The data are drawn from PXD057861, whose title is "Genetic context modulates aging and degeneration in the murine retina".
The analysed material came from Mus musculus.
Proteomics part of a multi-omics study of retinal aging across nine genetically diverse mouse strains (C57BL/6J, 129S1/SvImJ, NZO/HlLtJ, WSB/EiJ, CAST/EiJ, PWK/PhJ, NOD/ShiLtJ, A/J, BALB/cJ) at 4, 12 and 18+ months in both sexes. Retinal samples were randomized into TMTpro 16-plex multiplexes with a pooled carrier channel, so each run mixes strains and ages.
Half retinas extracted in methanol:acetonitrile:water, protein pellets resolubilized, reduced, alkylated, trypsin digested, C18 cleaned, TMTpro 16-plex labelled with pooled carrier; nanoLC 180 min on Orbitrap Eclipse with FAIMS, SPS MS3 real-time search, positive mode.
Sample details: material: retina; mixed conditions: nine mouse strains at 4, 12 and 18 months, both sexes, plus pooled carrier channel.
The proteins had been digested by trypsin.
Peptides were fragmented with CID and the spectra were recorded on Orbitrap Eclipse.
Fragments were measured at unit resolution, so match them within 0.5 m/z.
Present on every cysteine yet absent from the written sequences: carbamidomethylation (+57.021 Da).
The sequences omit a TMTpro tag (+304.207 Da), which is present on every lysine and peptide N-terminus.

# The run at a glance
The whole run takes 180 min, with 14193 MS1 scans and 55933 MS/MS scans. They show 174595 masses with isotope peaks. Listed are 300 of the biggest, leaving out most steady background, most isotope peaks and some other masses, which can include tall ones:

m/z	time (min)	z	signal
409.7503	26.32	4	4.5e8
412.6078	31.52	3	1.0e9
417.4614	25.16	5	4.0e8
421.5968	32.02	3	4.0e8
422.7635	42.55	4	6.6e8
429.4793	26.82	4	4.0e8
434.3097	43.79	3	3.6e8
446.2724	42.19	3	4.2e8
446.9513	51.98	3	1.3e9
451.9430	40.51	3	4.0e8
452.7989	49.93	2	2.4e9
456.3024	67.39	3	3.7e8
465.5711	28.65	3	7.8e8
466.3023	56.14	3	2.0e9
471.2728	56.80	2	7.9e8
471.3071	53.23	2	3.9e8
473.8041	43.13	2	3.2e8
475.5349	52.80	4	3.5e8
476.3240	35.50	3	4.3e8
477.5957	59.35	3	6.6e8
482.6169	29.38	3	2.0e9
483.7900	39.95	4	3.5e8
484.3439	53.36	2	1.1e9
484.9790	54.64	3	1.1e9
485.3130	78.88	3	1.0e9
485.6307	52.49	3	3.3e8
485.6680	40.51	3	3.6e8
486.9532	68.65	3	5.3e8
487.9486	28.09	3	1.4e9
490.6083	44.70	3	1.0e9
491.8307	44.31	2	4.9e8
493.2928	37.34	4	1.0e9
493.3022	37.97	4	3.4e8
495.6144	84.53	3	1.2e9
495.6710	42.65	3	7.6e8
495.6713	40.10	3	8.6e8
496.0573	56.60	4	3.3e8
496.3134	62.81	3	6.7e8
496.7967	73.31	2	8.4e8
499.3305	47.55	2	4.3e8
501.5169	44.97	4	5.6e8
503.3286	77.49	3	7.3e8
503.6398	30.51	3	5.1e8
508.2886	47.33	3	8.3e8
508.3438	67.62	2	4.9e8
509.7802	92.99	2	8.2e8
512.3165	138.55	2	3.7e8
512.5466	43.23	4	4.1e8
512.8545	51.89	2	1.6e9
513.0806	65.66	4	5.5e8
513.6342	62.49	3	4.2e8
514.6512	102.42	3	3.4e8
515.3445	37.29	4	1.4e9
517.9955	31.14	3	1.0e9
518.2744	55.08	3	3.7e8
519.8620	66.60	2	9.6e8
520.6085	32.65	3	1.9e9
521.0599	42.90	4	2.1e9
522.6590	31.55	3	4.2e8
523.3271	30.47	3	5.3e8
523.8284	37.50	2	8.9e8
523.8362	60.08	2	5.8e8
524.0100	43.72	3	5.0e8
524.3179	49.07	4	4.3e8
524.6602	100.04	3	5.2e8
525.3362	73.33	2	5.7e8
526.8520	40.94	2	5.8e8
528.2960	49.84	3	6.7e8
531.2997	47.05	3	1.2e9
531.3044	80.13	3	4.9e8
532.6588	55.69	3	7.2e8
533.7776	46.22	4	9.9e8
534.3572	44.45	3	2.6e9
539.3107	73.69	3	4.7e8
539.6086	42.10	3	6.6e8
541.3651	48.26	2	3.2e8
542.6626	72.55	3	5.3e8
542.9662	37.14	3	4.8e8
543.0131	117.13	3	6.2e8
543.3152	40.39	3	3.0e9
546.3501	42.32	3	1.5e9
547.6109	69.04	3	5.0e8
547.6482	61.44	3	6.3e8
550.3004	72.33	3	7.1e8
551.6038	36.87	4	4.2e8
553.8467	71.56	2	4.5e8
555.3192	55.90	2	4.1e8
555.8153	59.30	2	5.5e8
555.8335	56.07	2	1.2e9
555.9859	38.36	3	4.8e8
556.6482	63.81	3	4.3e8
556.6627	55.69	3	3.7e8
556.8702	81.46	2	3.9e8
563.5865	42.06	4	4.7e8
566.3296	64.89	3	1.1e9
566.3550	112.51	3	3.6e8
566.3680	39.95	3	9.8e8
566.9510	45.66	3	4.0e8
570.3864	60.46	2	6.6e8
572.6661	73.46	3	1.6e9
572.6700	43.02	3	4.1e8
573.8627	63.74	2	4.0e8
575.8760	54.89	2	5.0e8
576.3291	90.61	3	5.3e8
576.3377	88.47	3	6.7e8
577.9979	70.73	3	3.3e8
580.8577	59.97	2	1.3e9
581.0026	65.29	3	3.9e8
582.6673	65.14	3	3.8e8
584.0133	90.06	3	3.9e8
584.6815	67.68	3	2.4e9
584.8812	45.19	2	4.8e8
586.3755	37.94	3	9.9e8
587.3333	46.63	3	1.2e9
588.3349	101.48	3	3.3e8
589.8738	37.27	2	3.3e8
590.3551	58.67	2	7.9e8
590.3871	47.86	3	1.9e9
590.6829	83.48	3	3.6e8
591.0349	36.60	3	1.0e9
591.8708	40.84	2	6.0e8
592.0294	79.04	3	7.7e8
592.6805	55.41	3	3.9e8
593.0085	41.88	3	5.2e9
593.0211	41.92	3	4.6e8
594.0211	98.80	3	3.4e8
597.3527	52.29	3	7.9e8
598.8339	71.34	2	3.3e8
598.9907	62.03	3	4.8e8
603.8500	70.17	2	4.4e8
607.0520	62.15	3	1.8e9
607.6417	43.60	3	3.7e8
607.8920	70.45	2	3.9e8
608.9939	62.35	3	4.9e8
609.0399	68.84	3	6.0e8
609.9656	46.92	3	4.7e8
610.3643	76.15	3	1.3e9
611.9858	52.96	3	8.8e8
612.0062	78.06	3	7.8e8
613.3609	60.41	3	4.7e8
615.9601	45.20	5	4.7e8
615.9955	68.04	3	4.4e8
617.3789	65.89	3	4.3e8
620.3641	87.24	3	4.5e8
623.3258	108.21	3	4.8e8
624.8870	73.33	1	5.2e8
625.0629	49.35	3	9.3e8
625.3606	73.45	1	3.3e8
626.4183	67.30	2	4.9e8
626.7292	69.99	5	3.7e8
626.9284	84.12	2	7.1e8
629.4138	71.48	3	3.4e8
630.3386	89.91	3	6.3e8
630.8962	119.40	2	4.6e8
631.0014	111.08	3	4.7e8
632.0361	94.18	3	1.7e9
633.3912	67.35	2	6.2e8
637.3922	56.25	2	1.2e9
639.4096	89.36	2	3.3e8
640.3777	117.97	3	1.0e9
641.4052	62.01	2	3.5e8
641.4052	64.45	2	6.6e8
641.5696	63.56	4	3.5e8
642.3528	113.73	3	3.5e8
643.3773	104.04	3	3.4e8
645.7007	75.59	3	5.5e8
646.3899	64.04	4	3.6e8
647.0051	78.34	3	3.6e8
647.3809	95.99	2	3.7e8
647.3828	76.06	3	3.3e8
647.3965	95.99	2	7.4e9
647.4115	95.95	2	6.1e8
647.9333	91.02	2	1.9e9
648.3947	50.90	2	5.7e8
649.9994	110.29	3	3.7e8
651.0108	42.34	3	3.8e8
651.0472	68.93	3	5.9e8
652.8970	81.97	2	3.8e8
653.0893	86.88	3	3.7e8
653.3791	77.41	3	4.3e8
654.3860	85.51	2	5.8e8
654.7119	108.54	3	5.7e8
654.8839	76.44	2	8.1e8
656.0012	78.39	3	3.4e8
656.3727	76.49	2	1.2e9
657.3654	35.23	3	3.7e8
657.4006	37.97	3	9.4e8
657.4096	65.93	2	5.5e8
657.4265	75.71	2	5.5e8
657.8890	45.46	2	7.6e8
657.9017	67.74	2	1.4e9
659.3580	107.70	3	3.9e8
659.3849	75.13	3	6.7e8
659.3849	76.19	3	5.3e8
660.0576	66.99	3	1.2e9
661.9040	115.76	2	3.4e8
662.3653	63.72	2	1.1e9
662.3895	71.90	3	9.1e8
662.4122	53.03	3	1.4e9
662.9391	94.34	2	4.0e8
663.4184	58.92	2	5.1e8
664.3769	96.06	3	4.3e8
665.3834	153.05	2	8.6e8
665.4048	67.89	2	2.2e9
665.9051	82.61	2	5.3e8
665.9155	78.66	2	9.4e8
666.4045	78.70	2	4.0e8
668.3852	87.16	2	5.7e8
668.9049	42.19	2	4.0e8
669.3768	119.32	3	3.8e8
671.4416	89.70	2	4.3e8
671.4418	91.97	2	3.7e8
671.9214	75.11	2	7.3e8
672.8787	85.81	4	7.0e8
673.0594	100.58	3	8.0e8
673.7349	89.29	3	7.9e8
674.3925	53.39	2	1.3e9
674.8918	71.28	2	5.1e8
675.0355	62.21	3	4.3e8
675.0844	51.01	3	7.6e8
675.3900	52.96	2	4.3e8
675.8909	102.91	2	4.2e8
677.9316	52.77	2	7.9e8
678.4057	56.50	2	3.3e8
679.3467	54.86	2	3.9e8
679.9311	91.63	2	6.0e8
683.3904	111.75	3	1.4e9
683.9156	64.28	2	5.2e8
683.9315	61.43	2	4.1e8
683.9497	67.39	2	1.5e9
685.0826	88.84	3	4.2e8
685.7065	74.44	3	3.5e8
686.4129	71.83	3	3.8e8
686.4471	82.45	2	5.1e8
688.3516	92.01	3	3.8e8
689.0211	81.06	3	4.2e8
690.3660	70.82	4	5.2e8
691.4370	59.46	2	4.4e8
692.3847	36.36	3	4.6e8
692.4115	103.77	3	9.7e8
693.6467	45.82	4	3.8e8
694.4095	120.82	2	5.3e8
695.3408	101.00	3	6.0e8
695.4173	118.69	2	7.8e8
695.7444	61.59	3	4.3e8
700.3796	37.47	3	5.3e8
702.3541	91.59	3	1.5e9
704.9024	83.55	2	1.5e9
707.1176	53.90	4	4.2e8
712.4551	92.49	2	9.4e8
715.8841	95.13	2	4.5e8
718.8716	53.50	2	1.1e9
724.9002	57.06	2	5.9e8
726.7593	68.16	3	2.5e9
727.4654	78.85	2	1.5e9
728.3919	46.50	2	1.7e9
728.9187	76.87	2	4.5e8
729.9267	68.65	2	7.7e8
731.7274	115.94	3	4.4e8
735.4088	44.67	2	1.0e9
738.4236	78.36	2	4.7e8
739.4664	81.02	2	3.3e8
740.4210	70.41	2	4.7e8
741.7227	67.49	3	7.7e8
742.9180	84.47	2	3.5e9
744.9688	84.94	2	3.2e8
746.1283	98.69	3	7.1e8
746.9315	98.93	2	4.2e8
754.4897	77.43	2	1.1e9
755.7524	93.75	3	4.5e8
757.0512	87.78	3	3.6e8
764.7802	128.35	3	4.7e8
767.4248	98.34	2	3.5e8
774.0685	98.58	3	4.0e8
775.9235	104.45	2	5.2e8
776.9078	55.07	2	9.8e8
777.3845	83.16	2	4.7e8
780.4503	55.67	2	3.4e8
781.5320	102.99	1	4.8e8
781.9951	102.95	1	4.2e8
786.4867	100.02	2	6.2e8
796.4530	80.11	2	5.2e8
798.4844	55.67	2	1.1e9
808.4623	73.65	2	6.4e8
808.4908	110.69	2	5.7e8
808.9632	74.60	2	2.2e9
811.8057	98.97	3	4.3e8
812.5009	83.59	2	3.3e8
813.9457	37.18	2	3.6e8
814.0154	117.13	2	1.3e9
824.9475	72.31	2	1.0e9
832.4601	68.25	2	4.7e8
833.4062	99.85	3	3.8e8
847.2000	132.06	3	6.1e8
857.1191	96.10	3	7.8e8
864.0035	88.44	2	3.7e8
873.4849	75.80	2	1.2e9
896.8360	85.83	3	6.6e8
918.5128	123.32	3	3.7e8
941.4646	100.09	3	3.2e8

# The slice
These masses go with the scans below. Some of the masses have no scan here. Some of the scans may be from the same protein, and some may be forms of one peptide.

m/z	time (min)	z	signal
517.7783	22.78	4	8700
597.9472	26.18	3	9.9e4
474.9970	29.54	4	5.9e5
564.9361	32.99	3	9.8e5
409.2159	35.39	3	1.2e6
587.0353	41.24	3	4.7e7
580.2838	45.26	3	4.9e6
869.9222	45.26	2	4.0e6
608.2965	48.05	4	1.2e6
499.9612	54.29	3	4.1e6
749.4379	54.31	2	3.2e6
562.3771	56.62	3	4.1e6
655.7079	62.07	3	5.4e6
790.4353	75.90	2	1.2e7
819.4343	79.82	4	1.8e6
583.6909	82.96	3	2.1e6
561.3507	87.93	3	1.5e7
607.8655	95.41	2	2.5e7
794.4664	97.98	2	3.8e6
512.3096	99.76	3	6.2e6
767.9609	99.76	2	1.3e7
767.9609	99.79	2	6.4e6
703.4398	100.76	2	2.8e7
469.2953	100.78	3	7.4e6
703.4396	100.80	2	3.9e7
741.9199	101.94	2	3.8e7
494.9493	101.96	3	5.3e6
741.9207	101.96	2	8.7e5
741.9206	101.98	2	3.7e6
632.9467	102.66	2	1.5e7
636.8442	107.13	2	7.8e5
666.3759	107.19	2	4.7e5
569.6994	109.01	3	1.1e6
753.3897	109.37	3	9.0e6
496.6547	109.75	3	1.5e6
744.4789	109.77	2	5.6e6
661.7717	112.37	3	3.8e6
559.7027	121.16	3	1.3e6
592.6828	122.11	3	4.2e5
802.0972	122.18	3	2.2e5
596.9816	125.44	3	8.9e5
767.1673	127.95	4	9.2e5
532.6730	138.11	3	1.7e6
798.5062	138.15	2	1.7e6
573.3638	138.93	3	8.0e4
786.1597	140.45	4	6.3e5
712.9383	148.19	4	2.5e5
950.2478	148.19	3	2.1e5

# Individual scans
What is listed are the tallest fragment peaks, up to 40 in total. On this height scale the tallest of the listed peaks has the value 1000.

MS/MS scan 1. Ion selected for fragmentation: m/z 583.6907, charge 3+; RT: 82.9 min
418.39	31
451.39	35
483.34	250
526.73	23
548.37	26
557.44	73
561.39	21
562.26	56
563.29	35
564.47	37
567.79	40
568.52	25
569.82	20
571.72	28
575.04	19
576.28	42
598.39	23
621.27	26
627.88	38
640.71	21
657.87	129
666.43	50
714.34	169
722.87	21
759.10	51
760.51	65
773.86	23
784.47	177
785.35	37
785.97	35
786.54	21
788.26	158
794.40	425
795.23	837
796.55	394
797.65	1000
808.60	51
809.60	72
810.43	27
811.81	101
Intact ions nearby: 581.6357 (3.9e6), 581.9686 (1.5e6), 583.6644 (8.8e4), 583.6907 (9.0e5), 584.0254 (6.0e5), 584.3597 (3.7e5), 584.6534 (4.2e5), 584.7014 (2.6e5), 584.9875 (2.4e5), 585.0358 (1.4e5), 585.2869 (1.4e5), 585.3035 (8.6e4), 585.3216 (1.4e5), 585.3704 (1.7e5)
Call: LKDSVYIFR
Probability: 99%
Fragment annotation:
y_4: 598.39
y_6: 784.47
y_8++: 666.43
b_3++: 483.34
b_7++: 714.34
b_8++: 788.26
y_6 13C: 785.35

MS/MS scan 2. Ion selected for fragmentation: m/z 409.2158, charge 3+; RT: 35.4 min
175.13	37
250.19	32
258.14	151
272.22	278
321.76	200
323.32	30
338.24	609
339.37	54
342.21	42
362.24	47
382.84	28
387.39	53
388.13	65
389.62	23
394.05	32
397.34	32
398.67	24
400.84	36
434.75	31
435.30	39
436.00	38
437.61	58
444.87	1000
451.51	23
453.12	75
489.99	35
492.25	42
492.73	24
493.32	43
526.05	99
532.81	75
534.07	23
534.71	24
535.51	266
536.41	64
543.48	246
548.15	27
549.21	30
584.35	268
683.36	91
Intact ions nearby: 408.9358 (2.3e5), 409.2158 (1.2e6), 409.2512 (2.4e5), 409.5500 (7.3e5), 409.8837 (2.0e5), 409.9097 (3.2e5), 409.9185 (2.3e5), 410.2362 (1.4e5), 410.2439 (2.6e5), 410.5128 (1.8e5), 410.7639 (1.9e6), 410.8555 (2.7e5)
Call: THVMDYR
Probability: 99%
Fragment annotation:
y_1: 175.13
y_2: 338.24
y_4: 584.35
y_5: 683.36
y_5++: 342.21
b_2: 543.48
b_2++: 272.22
b_3++: 321.76
b_4++: 387.39
b_5++: 444.87

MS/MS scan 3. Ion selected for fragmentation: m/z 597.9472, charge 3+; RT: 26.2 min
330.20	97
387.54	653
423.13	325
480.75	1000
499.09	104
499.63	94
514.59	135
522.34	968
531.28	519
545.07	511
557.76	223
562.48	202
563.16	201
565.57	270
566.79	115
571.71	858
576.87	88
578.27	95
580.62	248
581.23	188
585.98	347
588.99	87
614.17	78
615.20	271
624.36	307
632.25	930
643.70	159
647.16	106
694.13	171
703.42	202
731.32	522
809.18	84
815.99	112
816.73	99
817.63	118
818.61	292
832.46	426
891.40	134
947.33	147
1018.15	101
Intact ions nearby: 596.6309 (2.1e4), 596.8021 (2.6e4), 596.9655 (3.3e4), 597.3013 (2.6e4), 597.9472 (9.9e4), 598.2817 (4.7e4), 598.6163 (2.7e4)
Call: GHCDADTVSGTPDR
Probability: 99%
Fragment annotation:
y_5: 545.07
y_6: 632.25
y_7: 731.32
y_8: 832.46
y_9: 947.33
y_12++: 647.16
b_2: 499.09
b_3++: 330.20
b_5++: 423.13
b_6++: 480.75
b_7++: 531.28
b_8++: 580.62
b_9++: 624.36
b_11++: 703.42
b_13++: 809.18
y_6-H2O: 614.17
b_7-H2O++: 522.34
b_8-H2O++: 571.71
b_10-H2O++: 643.70
y_6-NH3 or b_9-H2O++: 615.20

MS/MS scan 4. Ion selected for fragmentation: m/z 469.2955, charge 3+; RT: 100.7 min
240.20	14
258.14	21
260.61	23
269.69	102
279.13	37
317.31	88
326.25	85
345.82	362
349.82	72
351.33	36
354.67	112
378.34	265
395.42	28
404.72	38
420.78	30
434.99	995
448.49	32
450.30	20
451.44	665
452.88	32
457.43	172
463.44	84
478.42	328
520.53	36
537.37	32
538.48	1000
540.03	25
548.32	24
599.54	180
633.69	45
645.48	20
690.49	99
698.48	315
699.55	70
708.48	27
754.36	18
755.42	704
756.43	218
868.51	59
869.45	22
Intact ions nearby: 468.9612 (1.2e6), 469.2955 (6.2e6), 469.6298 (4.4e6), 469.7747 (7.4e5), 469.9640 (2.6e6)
Call: FFVGLSK
Probability: 99%
Fragment annotation:
y_1: 451.44
y_2: 538.48
y_2++: 269.69
y_3++: 326.25
y_4: 708.48
y_4++: 354.67
b_2: 599.54
b_3: 698.48
b_4: 755.42
b_4++: 378.34
b_5: 868.51
b_5++: 434.99
y_2-H2O: 520.53
y_4-H2O: 690.49
y_4-H2O++: 345.82
y_5-H2O++: 395.42
prec-H2O+++: 463.44
b_3 13C: 699.55
b_4 13C: 756.43
b_5 13C: 869.45

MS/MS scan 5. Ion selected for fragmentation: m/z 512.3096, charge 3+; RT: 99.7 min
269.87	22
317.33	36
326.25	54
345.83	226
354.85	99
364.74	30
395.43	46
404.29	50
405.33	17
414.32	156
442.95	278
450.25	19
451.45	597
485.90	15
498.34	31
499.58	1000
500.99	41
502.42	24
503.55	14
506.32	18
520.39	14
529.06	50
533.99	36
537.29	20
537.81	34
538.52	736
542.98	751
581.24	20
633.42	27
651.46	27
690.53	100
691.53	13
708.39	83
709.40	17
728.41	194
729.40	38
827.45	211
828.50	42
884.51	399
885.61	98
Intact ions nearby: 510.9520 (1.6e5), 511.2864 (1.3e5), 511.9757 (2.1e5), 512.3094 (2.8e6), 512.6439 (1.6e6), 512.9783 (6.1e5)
Against scan 4, this peptide measures about 129.04 Da heavier. Shared peaks include scan 4's y_1, y_2, y_2++, y_3++, y_4 and y_4++. Shifted by that mass, divided by the ion's charge: that scan's b_2 to 728.41 (b_3 here), b_3 to 827.45 (b_4 here), b_4 to 884.51 (b_5 here), b_4++ to 442.95 (b_5++ here), b_5++ to 499.58 (b_6++ here).
Call: EFFVGLSK
Probability: 99%
Fragment annotation:
y_1: 451.45
y_2: 538.52
y_2++: 269.87
y_3: 651.46
y_3++: 326.25
y_4: 708.39
y_4++: 354.85
y_5++: 404.29
b_3: 728.41
b_4: 827.45
b_4++: 414.32
b_5: 884.51
b_5++: 442.95
b_6++: 499.58
b_7++: 542.98
y_3-H2O: 633.42
y_4-H2O: 690.53
y_4-H2O++: 345.83
y_5-H2O++: 395.43
b_7-H2O++: 533.99
y_4-H2O 13C: 691.53
y_4 13C: 709.40
b_3 13C: 729.40
b_4 13C: 828.50
b_5 13C: 885.61

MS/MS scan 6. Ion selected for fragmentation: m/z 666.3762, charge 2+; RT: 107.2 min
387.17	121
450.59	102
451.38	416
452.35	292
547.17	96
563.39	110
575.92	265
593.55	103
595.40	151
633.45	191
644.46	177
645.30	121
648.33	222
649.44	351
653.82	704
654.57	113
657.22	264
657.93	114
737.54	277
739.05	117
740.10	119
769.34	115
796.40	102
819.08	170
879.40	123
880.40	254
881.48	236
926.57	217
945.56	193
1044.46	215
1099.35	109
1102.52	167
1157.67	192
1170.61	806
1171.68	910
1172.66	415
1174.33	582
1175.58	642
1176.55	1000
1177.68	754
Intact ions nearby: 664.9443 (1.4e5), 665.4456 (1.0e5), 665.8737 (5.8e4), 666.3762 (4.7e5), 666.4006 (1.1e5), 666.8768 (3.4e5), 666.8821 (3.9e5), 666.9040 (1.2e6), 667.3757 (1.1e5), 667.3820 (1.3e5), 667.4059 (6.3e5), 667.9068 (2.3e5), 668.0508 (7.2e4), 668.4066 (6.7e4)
Call: TWFGTFIR
Probability: 90%
Fragment annotation:
y_5: 593.55
y_7: 926.57
b_4: 796.40
b_6: 1044.46
b_7: 1157.67
b_5-H2O: 879.40
prec-H2O++: 657.22

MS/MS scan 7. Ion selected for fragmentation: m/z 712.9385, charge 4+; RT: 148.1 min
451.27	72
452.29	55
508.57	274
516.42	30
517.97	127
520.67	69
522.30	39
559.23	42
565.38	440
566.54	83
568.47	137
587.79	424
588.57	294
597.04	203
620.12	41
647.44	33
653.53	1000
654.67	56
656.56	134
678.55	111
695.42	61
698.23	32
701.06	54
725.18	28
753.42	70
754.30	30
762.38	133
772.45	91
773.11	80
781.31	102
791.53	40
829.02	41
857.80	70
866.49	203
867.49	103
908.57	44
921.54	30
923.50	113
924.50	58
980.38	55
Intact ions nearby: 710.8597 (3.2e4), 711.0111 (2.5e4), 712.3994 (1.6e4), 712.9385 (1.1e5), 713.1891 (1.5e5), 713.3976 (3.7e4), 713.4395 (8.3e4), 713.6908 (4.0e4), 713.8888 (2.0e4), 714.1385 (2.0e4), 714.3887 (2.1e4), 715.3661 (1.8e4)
Call: TTTLSILTGLLPPTSGTVLIGGK
Probability: 90%
Fragment annotation:
y_1: 451.27
y_2: 508.57
y_3: 565.38
y_4: 678.55
y_5: 791.53
y_13++: 772.45
y_14++: 829.02
b_6: 921.54
b_7++: 517.97
b_9++: 597.04
b_10++: 653.53
y_9++ or b_8++: 568.47
y_3 13C: 566.54

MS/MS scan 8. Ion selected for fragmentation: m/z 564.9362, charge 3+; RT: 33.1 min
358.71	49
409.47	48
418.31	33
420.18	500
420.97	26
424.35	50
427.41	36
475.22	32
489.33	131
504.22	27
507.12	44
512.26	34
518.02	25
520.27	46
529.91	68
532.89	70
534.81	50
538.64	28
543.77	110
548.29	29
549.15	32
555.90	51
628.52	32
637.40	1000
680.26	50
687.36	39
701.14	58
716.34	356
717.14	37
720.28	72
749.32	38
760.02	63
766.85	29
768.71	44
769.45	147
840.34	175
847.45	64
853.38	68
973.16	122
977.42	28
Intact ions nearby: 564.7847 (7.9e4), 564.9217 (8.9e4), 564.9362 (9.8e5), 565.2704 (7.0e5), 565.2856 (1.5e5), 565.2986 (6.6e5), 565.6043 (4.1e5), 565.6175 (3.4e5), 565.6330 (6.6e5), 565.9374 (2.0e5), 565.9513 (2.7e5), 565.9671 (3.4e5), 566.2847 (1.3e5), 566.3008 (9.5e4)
Call: DPYCHPVCANR
Probability: 99%
Fragment annotation:
y_4: 520.27
y_6: 716.34
y_6++: 358.71
y_7: 853.38
y_7++: 427.41
y_10++: 637.40
b_1: 420.18
b_3: 680.26
b_4: 840.34
b_5: 977.42
b_5++ or a_2: 489.33
y_6 13C: 717.14

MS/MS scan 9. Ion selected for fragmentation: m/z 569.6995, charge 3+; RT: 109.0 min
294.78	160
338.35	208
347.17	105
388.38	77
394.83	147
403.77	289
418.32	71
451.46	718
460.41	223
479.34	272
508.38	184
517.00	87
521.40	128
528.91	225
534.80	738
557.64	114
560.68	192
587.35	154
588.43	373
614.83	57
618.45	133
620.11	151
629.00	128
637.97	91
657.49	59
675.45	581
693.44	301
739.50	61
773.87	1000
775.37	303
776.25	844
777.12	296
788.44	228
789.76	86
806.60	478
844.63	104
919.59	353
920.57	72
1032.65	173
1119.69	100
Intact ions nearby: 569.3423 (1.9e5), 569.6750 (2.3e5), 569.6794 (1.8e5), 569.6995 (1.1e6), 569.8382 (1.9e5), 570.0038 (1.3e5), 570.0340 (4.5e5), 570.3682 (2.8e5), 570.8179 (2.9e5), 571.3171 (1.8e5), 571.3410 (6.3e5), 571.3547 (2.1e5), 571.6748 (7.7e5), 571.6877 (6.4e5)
Call: IFQLLISHK
Probability: 99%
Fragment annotation:
y_2: 588.43
y_2++: 294.78
y_3: 675.45
y_3++: 338.35
y_4: 788.44
b_1: 418.32
b_3: 693.44
b_4: 806.60
b_4++: 403.77
b_5: 919.59
b_5++: 460.41
b_6: 1032.65
b_6++: 517.00
b_7: 1119.69
b_7++: 560.68
b_8++: 629.00
y_3-H2O: 657.49
b_8-H2O++: 620.11
y_4++ or b_4-H2O++: 394.83
y_5++ or y_1: 451.46
b_5 13C: 920.57

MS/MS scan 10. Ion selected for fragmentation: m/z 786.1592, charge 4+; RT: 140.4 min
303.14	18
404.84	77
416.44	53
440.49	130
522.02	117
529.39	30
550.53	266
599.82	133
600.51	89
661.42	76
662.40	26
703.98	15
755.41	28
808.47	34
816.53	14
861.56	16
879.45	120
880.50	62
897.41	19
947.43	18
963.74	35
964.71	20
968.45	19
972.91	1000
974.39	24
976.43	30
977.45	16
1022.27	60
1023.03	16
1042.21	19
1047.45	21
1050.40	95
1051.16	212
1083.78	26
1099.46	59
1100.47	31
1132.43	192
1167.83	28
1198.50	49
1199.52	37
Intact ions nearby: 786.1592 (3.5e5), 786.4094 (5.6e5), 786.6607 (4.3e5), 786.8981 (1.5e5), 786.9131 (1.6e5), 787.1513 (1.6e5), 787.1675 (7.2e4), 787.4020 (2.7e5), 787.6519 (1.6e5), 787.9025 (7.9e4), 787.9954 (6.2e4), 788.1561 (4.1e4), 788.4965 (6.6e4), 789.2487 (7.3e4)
Call: VEQFAYGVPDLELTDIACSEALLQR
Probability: 99%
Fragment annotation:
y_3: 416.44
y_4: 529.39
y_5: 600.51
y_8: 976.43
y_9: 1047.45
y_17++: 972.91
y_18++: 1022.27
y_19++: 1050.40
y_20++: 1132.43
y_21++: 1167.83
b_3: 661.42
b_4: 808.47
b_5: 879.45
b_5++: 440.49
b_6++: 522.02
b_7: 1099.46
b_7++: 550.53
b_8++: 599.82
b_17++: 1083.78
y_17-H2O++: 963.74
b_3 13C: 662.40
b_5 13C: 880.50
y_8 13C: 977.45
b_7 13C: 1100.47

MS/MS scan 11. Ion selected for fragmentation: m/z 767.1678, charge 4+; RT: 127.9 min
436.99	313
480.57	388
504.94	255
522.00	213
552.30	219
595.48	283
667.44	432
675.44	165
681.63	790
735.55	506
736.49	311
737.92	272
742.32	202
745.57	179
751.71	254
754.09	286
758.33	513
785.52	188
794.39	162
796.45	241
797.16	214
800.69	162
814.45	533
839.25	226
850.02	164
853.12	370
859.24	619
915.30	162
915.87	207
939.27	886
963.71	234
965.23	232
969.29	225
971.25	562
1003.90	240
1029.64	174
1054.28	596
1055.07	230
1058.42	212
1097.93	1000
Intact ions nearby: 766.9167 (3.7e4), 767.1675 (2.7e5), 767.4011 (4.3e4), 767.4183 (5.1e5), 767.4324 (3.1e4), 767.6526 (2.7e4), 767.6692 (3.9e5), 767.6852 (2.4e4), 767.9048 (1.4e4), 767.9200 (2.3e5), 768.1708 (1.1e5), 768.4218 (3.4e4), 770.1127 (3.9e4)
Call: LLFGHSTEGDILELIDGHFDTK
Probability: 99%
Fragment annotation:
y_2: 552.30
y_3: 667.44
y_4: 814.45
y_6++: 504.94
y_9++: 675.44
y_12++: 853.12
y_14++: 939.27
y_15++: 1003.90
y_16++: 1054.28
y_17++: 1097.93
b_4: 735.55
b_5++: 436.99
b_6++: 480.57
b_8++: 595.48
b_10++: 681.63
b_11++: 737.92
b_12++: 794.39
b_13++: 859.24
b_14++: 915.87
b_16++: 1029.64
b_17++: 1058.42
b_18+++: 751.71
b_19+++: 800.69
b_12-H2O++: 785.52
b_13-H2O++: 850.02
y_11++ or y_4-H2O: 796.45
b_4 13C: 736.49

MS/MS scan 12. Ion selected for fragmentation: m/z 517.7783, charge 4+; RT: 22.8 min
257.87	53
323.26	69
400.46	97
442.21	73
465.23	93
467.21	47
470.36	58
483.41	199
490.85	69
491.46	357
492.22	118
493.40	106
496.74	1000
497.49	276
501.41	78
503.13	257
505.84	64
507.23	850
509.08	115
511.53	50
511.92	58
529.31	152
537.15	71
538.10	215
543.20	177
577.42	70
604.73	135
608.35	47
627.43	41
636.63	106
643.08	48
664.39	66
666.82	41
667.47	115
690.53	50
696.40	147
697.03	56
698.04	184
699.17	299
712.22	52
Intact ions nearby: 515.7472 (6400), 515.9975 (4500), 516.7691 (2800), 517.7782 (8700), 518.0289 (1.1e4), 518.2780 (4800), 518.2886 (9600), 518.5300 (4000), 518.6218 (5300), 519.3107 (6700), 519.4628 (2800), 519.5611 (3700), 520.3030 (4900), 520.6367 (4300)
Call: none found

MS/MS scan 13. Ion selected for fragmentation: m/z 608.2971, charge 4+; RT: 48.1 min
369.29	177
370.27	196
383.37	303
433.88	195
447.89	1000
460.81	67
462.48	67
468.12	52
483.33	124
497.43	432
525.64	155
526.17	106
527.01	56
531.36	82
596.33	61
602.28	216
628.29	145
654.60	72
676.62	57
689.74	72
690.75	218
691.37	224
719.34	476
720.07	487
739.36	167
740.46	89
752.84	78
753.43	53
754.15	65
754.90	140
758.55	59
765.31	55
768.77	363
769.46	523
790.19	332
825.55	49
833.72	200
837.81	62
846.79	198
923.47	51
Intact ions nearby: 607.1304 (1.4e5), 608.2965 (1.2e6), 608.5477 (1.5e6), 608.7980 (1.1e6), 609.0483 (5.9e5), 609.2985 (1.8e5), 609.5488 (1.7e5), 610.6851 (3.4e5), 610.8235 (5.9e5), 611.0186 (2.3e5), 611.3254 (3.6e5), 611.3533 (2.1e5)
Call: YCHEVGPCAEALHAQVER
Probability: 99%
Fragment annotation:
y_4: 531.36
y_5: 602.28
y_6: 739.36
y_6++: 370.27
y_8: 923.47
y_8++: 462.48
y_12++: 690.75
y_13++: 719.34
y_14++: 768.77
y_15++: 833.72
b_1: 468.12
b_2: 628.29
b_3: 765.31
b_3++: 383.37
b_4++: 447.89
b_5++: 497.43
b_6++: 525.64
b_9++: 689.74
b_11++: 790.19
b_12++: 846.79
y_6 13C: 740.46

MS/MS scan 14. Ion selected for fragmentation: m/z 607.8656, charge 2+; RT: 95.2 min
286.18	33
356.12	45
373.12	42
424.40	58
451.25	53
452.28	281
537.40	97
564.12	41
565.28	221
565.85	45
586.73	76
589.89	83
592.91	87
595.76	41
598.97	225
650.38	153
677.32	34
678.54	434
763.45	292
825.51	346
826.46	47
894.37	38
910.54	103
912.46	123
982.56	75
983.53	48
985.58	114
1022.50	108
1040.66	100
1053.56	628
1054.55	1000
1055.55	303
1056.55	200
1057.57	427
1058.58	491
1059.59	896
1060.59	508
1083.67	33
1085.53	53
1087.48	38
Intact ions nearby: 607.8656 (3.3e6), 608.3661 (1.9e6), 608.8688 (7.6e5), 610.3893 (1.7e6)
Call: FIIFSQR
Probability: 99%
Fragment annotation:
y_5: 650.38
y_6: 763.45
b_1: 452.28
b_2: 565.28
b_3: 678.54
b_4: 825.51
b_5: 912.46
b_6: 1040.66
y_2-NH3: 286.18
b_6-H2O: 1022.50
a_1: 424.40
a_2: 537.40
prec-H2O++: 598.97
b_4 13C: 826.46

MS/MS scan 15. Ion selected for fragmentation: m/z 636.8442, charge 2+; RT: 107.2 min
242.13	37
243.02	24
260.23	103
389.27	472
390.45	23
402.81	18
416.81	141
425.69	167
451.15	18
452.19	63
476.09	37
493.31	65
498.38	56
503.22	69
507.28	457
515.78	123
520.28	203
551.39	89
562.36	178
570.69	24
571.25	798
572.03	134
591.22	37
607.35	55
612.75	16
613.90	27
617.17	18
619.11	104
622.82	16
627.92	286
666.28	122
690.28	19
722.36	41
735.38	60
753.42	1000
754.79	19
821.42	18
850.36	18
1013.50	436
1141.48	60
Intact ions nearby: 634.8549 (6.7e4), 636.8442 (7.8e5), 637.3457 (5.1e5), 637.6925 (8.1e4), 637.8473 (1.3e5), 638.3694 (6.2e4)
Call: FVDSPYQI
Probability: 99%
Fragment annotation:
y_2: 260.23
y_4: 520.28
y_5: 607.35
y_6: 722.36
y_7: 821.42
b_1: 452.19
b_2: 551.39
b_3: 666.28
b_4: 753.42
b_6: 1013.50
b_7: 1141.48
y_2-H2O: 242.13
y_4-NH3: 503.22
b_4-H2O: 735.38
prec-H2O++: 627.92

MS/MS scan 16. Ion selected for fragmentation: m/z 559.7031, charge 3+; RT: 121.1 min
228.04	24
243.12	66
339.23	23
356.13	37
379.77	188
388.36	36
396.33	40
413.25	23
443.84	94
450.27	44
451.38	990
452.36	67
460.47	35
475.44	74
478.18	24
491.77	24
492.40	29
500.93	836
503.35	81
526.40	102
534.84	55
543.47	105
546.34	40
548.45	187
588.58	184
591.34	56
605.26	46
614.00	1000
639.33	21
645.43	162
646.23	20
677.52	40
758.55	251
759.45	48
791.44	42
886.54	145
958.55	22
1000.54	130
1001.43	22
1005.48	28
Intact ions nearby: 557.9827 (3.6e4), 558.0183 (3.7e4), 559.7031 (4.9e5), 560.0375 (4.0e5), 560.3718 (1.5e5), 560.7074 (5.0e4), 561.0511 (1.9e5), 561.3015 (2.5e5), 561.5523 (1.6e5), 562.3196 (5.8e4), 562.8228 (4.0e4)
Call: GLLGLQNLLK
Probability: 99%
Fragment annotation:
y_1: 451.38
y_3: 677.52
y_3++: 339.23
y_4: 791.44
y_4++: 396.33
y_5++: 460.47
b_2: 475.44
b_3: 588.58
b_4: 645.43
b_5: 758.55
b_5++: 379.77
b_6: 886.54
b_6++: 443.84
b_7: 1000.54
b_7++: 500.93
b_9++: 614.00
y_2-H2O: 546.34
b_8-H2O++: 548.45
y_1 13C: 452.36
b_5 13C: 759.45
b_7 13C: 1001.43

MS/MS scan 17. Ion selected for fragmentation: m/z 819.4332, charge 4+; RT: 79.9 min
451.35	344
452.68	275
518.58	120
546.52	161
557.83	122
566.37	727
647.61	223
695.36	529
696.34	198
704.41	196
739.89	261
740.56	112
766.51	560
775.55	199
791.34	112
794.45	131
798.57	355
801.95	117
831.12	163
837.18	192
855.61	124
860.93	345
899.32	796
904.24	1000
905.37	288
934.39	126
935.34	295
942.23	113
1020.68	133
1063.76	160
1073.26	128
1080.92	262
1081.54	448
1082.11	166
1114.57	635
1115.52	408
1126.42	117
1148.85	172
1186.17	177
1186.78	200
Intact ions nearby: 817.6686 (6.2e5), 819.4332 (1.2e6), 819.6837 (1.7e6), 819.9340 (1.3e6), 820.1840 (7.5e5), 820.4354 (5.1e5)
Call: LQTQEPLPAGSEQLANGSNPTAAEDK
Probability: 99%
Fragment annotation:
y_1: 451.35
y_2: 566.37
y_3: 695.36
y_4: 766.51
y_11++: 704.41
y_12++: 739.89
y_14++: 860.93
y_19++: 1081.54
y_21++: 1186.17
b_2: 546.52
b_4: 775.55
b_7: 1114.57
b_14++: 899.32
b_15++: 934.39
b_18++: 1063.76
y_7++ or a_2: 518.58
b_3 or y_10++: 647.61
y_3 13C: 696.34
b_7 13C: 1115.52

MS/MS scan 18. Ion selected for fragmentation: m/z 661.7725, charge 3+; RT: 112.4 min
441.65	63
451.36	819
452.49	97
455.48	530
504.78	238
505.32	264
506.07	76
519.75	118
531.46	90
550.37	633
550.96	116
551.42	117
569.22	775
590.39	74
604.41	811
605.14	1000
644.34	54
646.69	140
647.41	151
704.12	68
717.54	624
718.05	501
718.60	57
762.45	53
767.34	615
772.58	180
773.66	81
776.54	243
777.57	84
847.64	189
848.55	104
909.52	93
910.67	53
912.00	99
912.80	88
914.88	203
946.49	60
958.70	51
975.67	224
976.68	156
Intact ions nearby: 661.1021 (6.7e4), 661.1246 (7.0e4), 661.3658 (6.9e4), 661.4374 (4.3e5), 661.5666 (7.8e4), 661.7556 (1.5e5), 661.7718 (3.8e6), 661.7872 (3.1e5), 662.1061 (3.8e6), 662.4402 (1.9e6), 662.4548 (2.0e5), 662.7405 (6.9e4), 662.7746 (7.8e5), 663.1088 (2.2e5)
Call: LILQHVQALLVK
Probability: 99%
Fragment annotation:
y_1: 451.36
y_2: 550.37
y_4: 776.54
y_5: 847.64
y_6: 975.67
b_2: 531.46
b_4: 772.58
b_5: 909.52
b_5++: 455.48
b_6++: 505.32
b_7++: 569.22
b_8++: 604.41
b_10++: 717.54
b_11++: 767.34
y_6-NH3: 958.70
y_1 13C: 452.49
b_4 13C: 773.66
y_4 13C: 777.57
y_5 13C: 848.55
b_5 13C: 910.67
y_6 13C: 976.68

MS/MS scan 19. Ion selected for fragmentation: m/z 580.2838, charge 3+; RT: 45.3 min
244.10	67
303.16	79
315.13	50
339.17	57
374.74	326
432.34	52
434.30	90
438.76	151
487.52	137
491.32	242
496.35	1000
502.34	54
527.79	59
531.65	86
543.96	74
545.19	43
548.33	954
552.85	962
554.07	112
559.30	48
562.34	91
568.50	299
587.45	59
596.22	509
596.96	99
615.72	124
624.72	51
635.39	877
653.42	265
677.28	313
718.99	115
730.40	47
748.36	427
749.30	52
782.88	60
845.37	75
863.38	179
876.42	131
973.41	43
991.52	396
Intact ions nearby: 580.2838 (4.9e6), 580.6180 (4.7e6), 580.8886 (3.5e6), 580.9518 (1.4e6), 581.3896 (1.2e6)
Call: NEEAQDLSGGMQR
Probability: 99%
Fragment annotation:
y_2: 303.16
y_3: 434.30
y_4: 491.32
y_6: 635.39
y_7++: 374.74
y_8: 863.38
y_8++: 432.34
y_10++: 531.65
b_3: 677.28
b_3++: 339.17
b_5: 876.42
b_5++: 438.76
b_7++: 552.85
b_10++: 653.42
b_11++: 718.99
b_12++: 782.88
y_8-H2O: 845.37
b_7-H2O++: 543.96
b_6-H2O++ or y_9-H2O++: 487.52
y_9++ or b_6++: 496.35
y_5 or b_2: 548.33
y_11++ or b_8++: 596.22
y_7 or b_4: 748.36
y_9 or b_6: 991.52

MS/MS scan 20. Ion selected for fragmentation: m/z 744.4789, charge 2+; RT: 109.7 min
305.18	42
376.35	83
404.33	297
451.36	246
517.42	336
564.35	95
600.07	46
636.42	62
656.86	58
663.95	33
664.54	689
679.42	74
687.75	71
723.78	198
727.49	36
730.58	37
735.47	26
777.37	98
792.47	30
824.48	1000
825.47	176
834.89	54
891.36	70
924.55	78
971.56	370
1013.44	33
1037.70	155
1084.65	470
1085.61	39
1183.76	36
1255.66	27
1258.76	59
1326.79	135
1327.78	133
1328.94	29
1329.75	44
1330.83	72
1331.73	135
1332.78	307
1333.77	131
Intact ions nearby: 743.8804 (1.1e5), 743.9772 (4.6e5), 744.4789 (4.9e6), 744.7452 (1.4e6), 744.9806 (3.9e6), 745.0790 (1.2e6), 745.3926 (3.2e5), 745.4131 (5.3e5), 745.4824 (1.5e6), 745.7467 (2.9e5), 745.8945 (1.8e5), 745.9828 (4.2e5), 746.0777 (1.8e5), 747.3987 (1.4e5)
Call: VLFPYIK
Probability: 99%
Fragment annotation:
y_1: 451.36
y_2: 564.35
y_3: 727.49
y_4: 824.48
y_5: 971.56
y_6: 1084.65
b_1: 404.33
b_2: 517.42
b_3: 664.54
b_5: 924.55
b_6: 1037.70
a_1: 376.35
a_3: 636.42
prec-H2O++: 735.47
y_4 13C: 825.47
y_6 13C: 1085.61

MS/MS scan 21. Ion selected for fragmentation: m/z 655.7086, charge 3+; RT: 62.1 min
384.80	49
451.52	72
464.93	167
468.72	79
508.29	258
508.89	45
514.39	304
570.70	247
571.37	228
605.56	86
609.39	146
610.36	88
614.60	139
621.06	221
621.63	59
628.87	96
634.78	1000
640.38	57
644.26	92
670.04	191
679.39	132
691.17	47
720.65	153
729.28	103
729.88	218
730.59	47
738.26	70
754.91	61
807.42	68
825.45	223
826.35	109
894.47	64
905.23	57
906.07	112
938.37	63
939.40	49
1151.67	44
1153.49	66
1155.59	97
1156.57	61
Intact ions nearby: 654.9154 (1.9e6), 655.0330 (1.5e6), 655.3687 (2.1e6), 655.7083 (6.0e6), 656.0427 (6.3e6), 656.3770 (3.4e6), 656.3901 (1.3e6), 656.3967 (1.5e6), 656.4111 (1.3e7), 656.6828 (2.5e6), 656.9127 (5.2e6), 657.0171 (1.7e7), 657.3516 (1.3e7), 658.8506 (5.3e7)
Call: LNHVCVISETGK
Probability: 99%
Fragment annotation:
y_2: 508.29
y_3: 609.39
y_5: 825.45
b_4++: 384.80
b_5++: 464.93
b_6++: 514.39
b_7++: 570.70
b_8++: 614.60
b_10++: 729.88
y_5-H2O: 807.42
b_8-H2O++: 605.56
b_9-H2O++: 670.04
y_5 13C: 826.35

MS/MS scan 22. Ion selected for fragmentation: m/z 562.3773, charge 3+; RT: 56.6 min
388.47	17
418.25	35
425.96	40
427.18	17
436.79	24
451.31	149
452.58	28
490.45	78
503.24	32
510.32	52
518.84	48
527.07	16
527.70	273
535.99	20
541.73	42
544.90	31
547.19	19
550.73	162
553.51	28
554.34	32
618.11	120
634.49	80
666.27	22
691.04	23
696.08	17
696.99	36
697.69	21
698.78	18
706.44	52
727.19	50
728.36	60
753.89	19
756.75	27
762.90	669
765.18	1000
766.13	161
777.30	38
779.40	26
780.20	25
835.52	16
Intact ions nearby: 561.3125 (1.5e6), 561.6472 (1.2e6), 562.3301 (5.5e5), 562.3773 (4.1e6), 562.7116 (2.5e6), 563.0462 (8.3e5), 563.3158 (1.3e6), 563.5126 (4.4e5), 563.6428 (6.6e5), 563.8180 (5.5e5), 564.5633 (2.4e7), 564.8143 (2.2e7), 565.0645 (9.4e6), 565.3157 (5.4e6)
Call: IKEGVVK
Probability: 98%
Fragment annotation:
y_1: 451.31
y_4: 706.44
y_5: 835.52
y_6++: 634.49
b_4++: 518.84
b_6++: 618.11

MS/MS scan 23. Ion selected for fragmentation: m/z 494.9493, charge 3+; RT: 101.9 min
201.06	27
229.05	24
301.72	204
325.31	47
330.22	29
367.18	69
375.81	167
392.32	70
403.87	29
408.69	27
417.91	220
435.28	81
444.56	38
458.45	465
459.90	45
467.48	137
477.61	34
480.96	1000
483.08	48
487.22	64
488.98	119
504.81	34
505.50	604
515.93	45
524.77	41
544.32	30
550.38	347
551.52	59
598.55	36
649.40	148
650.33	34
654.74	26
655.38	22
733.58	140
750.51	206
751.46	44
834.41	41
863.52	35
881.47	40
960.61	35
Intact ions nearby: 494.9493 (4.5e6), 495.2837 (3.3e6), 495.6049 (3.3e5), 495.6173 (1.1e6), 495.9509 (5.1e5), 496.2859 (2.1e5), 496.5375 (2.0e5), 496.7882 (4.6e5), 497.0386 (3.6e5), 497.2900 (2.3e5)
Call: SIPMTVDFIR
Probability: 99%
Fragment annotation:
y_3: 435.28
y_4: 550.38
y_5: 649.40
y_5++: 325.31
y_6: 750.51
y_6++: 375.81
y_7: 881.47
b_1: 392.32
b_2: 505.50
b_3++: 301.72
b_4: 733.58
b_5: 834.41
b_5++: 417.91
b_6++: 467.48
b_7++: 524.77
b_8++: 598.55
y_7-H2O: 863.52
y_8-H2O: 960.61
y_8-H2O++: 480.96
b_6-H2O++: 458.45
b_7-H2O++: 515.93
prec-H2O+++: 488.98
y_4 13C: 551.52
y_5 13C: 650.33
y_6 13C: 751.46

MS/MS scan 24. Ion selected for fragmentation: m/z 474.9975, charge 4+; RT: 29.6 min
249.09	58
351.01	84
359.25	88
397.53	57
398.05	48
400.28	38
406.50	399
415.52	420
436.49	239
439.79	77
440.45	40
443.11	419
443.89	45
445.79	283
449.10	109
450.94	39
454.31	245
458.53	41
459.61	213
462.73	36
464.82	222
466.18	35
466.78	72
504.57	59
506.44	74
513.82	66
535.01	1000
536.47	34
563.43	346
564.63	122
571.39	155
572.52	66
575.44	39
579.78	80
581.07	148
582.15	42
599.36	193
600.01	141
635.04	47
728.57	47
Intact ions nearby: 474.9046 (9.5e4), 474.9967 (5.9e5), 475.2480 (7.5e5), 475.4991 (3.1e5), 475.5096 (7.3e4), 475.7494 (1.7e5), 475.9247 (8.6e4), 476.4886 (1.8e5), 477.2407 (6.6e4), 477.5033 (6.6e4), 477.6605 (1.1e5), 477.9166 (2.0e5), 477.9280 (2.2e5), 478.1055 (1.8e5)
Call: HEERPDEHGFIAR
Probability: 95%
Fragment annotation:
y_3: 359.25
y_4: 506.44
y_5: 563.43
y_7++: 415.52
y_11+++: 443.11
y_12++: 728.57
b_2: 571.39
b_6++: 535.01
b_8+++: 445.79
y_7-H2O++: 406.50
y_6++ or b_3++: 351.01
y_10++ or b_7++: 599.36
b_2 13C: 572.52

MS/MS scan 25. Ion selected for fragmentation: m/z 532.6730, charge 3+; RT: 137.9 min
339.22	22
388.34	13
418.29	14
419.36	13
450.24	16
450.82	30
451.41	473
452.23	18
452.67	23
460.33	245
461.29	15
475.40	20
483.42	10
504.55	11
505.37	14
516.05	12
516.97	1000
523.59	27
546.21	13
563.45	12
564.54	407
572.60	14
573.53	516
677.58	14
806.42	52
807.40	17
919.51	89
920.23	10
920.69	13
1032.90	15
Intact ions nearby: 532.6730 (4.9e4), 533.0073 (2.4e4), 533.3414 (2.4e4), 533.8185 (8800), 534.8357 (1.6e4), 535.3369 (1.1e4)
Call: SIWDLLLK
Probability: 90%
Alternative assignments: SLWDILLK 5%
The sequence fits with Ile and with Leu.
Fragment annotation for the first candidate:
y_1: 451.41
y_2: 564.54
y_3++: 339.22
b_4: 806.42
b_5: 919.51
b_5++: 460.33
b_6++: 516.97
b_7++: 573.53
y_1 13C: 452.23
b_4 13C: 807.40

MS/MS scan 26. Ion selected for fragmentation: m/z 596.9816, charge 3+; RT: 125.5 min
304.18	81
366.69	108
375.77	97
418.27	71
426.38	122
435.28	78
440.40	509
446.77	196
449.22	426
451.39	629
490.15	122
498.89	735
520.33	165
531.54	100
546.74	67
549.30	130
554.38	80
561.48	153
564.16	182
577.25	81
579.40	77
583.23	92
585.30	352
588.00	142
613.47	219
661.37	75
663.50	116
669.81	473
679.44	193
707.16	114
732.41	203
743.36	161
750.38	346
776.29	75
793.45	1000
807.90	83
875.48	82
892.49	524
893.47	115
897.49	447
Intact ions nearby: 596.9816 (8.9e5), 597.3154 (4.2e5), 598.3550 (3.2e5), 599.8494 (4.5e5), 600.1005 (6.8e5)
Call: IMNSFVNDIFER
Probability: 99%
Fragment annotation:
y_2: 304.18
y_3: 451.39
y_5: 679.44
y_6: 793.45
y_7: 892.49
y_7++: 446.77
y_8++: 520.33
b_1: 418.27
b_2: 549.30
b_3: 663.50
b_4: 750.38
b_5: 897.49
b_6++: 498.89
b_8++: 613.47
b_9++: 669.81
b_10++: 743.36
b_11++: 807.90
y_6-NH3: 776.29
y_7-NH3: 875.48
b_4-H2O: 732.41
b_7-H2O++: 546.74
y_9++ or y_4: 564.16
y_7 13C: 893.47

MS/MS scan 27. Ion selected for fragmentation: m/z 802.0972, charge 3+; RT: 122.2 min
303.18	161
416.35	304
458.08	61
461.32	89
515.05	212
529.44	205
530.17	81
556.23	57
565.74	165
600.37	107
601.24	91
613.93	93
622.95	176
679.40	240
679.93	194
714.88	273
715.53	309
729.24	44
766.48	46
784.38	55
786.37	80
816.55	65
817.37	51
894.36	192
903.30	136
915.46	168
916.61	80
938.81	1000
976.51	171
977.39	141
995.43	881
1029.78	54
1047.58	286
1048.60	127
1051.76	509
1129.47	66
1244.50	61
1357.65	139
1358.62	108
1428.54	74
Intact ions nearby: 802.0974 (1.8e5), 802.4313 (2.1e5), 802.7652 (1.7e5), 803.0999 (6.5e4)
Against scan 10, the neutral mass is about 737.34 Da lighter. The peaks in common include scan 10's y_3, y_4, y_5, y_8 and y_9. Moved by the same mass, divided by the ion's charge: scan 10's b_17++ to 714.88 (b_11++ here).
Call: GVPDLELTDIACSEALLQR
Probability: 99%
Fragment annotation:
y_2: 303.18
y_3: 416.35
y_4: 529.44
y_5: 600.37
y_7: 816.55
y_8: 976.51
y_9: 1047.58
b_2: 461.32
b_8: 1129.47
b_9: 1244.50
b_9++: 622.95
b_10: 1357.65
b_10++: 679.40
b_11++: 714.88
b_14++: 903.30
b_15++: 938.81
b_16++: 995.43
b_17++: 1051.76
b_9-H2O++: 613.93
y_9 13C: 1048.60
b_10 13C: 1358.62

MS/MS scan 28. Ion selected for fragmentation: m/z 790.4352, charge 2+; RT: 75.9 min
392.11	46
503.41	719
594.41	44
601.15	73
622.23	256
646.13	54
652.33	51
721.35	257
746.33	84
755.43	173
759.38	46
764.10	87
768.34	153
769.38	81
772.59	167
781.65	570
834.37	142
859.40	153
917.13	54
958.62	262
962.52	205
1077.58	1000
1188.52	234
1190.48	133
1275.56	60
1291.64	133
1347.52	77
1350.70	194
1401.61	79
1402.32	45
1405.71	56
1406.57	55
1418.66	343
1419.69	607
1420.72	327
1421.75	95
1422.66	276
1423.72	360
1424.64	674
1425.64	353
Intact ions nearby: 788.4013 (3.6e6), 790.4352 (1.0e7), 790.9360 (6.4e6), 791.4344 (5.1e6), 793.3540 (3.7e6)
Call: STEVLQDLTNR
Probability: 99%
Fragment annotation:
y_4: 503.41
y_6: 746.33
y_7: 859.40
y_8: 958.62
y_10: 1188.52
b_1: 392.11
b_3: 622.23
b_4: 721.35
b_5: 834.37
b_6: 962.52
b_7: 1077.58
b_8: 1190.48
b_9: 1291.64
b_10: 1405.71
y_5-NH3: 601.15
a_3: 594.41
prec-H2O++: 781.65
b_10 13C: 1406.57

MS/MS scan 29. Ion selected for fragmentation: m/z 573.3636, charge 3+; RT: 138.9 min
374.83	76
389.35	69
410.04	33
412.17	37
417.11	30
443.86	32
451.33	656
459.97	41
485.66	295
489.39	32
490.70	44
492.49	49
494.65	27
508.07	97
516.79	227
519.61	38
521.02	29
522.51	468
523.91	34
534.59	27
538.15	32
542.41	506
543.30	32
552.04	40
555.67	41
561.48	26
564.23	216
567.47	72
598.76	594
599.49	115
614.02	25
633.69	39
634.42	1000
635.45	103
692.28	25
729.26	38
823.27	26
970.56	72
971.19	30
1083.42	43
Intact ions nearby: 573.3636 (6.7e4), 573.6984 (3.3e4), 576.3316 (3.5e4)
Call: YLELFLLAK
Probability: 99%
Fragment annotation:
y_1: 451.33
y_2: 522.51
y_3: 635.45
y_4++: 374.83
b_5: 970.56
b_5++: 485.66
b_6++: 542.41
b_7++: 598.76
b_8++: 634.42

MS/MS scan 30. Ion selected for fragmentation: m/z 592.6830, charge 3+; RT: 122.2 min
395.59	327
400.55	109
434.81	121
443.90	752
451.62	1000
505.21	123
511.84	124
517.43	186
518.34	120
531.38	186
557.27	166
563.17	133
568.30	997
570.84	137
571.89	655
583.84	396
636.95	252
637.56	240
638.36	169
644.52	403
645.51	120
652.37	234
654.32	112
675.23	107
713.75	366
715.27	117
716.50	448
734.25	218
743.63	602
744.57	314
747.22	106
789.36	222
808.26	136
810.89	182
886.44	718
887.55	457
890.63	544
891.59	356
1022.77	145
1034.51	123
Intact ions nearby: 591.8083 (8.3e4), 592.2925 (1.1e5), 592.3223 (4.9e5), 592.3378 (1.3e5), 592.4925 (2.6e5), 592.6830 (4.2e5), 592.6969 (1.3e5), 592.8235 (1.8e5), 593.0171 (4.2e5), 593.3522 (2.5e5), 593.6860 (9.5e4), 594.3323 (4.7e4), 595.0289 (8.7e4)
Call: LLIVFPHFCLGR
Probability: 99%
Fragment annotation:
y_4: 505.21
y_5: 652.37
y_6: 789.36
y_6++: 395.59
y_7: 886.44
y_7++: 443.90
y_8++: 517.43
b_2: 531.38
b_3: 644.52
b_4: 743.63
b_5: 890.63
b_7++: 563.17
b_9++: 716.50
b_3 13C: 645.51
b_4 13C: 744.57
y_7 13C: 887.55
b_5 13C: 891.59

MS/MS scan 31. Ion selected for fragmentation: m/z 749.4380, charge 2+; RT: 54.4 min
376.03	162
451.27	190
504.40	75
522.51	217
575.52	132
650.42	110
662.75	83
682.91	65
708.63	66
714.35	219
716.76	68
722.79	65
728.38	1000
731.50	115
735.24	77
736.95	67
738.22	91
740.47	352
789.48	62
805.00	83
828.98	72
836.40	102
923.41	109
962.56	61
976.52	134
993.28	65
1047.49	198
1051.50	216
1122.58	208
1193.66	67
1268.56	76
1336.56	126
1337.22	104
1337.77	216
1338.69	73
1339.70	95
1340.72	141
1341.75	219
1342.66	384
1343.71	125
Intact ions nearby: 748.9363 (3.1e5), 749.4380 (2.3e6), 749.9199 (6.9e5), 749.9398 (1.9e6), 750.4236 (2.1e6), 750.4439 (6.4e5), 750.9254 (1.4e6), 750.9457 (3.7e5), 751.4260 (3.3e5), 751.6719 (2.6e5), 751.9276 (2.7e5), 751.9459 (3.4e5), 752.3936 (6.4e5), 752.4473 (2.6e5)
Call: AAGASWQAK
Probability: 99%
Fragment annotation:
y_1: 451.27
y_2: 522.51
y_3: 650.42
y_4: 836.40
y_5: 923.41
y_7: 1051.50
y_8: 1122.58
b_1: 376.03
b_4: 575.52
b_7: 976.52
b_8: 1047.49
prec-H2O++: 740.47

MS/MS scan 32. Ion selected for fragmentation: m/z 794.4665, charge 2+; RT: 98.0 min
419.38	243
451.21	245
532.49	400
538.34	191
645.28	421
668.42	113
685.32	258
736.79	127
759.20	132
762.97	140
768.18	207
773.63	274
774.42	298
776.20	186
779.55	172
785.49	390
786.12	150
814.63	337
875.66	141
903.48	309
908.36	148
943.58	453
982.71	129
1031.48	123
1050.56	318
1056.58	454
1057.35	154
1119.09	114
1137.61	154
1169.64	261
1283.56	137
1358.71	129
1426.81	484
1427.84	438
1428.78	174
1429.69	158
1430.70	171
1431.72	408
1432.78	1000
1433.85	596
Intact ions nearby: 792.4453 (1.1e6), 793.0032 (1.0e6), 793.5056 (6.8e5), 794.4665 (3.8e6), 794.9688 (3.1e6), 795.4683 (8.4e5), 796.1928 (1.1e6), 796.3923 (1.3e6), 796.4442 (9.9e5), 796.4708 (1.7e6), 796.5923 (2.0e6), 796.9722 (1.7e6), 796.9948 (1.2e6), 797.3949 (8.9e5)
Call: NILEEFSK
Probability: 99%
Fragment annotation:
y_1: 451.21
y_2: 538.34
y_3: 685.32
y_4: 814.63
y_5: 943.58
y_6: 1056.58
y_7: 1169.64
b_1: 419.38
b_2: 532.49
b_3: 645.28
b_4: 774.42
b_5: 903.48
b_6: 1050.56
b_7: 1137.61
y_3-NH3: 668.42
prec-H2O++: 785.49

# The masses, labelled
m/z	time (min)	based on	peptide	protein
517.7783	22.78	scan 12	unlabelled	-
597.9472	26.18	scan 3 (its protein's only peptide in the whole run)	GHCDADTVSGTPDR	Tspyl1 (rests on one peptide)
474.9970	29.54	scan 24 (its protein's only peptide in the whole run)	HEERPDEHGFIAR	Hspb6 (rests on one peptide)
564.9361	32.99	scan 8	DPYCHPVCANR	Gtf3c5
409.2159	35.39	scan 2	THVMDYR	Psme2
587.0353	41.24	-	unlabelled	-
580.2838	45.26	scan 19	NEEAQDLSGGMQR	Abca4
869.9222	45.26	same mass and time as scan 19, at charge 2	NEEAQDLSGGMQR	Abca4
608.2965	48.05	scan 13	YCHEVGPCAEALHAQVER	Mybbp1a
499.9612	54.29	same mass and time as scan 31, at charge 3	AAGASWQAK	Abca4
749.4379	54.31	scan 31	AAGASWQAK	Abca4
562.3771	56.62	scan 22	IKEGVVK	Akr1e2
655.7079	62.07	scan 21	LNHVCVISETGK	Hprt1
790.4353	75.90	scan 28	STEVLQDLTNR	Abca4
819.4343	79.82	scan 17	LQTQEPLPAGSEQLANGSNPTAAEDK	Abca4
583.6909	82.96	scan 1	LKDSVYIFR	Gtf3c5
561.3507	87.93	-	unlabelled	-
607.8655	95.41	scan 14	FIIFSQR	Abca4
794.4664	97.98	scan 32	NILEEFSK	Hnrnpr
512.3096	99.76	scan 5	EFFVGLSK	Ddah1 (or a close relative)
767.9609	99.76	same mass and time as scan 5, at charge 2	EFFVGLSK	Ddah1 (or a close relative)
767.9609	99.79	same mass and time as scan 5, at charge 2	EFFVGLSK	Ddah1 (or a close relative)
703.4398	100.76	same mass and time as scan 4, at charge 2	FFVGLSK	Ddah1 (or a close relative)
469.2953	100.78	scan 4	FFVGLSK	Ddah1 (or a close relative)
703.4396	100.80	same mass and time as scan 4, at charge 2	FFVGLSK	Ddah1 (or a close relative)
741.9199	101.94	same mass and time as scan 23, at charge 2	SIPMTVDFIR	Hprt1
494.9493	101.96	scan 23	SIPMTVDFIR	Hprt1
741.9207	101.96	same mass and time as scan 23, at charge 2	SIPMTVDFIR	Hprt1
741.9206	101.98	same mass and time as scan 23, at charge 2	SIPMTVDFIR	Hprt1
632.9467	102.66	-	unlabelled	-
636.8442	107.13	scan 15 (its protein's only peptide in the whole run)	FVDSPYQI	Fam234b (rests on one peptide)
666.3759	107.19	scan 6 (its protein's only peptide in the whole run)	TWFGTFIR	Ints2 (rests on one peptide)
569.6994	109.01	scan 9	IFQLLISHK	Abca4
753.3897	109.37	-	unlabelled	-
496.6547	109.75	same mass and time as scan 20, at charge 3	VLFPYIK	Enoph1
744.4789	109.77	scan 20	VLFPYIK	Enoph1
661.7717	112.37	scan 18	LILQHVQALLVK	Abca4
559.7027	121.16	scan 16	GLLGLQNLLK	Clasp2 (or a close relative)
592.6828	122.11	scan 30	LLIVFPHFCLGR	Abca4
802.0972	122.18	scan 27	GVPDLELTDIACSEALLQR	Abca4
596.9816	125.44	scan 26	IMNSFVNDIFER	H2bc4 (or a close relative)
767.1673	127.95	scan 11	LLFGHSTEGDILELIDGHFDTK	Enoph1
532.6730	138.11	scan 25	SIWDLLLK	Abca4 (or a close relative)
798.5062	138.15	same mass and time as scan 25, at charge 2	SIWDLLLK	Abca4 (or a close relative)
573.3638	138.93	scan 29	YLELFLLAK	Mybbp1a
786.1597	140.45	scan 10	VEQFAYGVPDLELTDIACSEALLQR	Abca4
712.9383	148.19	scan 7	TTTLSILTGLLPPTSGTVLIGGK	Abca4
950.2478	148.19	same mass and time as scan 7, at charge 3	TTTLSILTGLLPPTSGTVLIGGK	Abca4

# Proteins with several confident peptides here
- Scans 1 and 8: 2 peptides of General transcription factor 3C polypeptide 5 (Gtf3c5, Q8R2T8). These scans cover residues 68-78 and 388-396 of its 520 residues.
- Scans 4 and 5: 2 peptides of N(G),N(G)-dimethylarginine dimethylaminohydrolase 1 (Ddah1, Q9CWS0). These scans cover residues 137-144 of its 285 residues. Each could also come from a close relative.
- Scans 7, 9, 10, 14, 17, 18, 19, 25, 27, 28, 30 and 31: 12 peptides of Retinal-specific phospholipid-transporting ATPase ABCA4 (Abca4, O35600). These scans cover residues 188-219, 970-992, 1056-1068, 1099-1106, 1349-1360, 1517-1527, 1831-1842, 2217-2225, 2263-2271 and 2279-2304 of its 2310 residues. 1 of the peptides could also come from a close relative.
- Scans 11 and 20: 2 peptides of Enolase-phosphatase E1 (Enoph1, Q8BGB7). These scans cover residues 30-36 and 159-180 of its 257 residues.
- Scans 13 and 29: 2 peptides of Myb-binding protein 1A (Mybbp1a, Q7TPV4). These scans cover residues 212-220 and 889-906 of its 1344 residues.
- Scans 21 and 23: 2 peptides of Hypoxanthine-guanine phosphoribosyltransferase (Hprt1, P00493). These scans cover residues 92-101 and 202-213 of its 218 residues.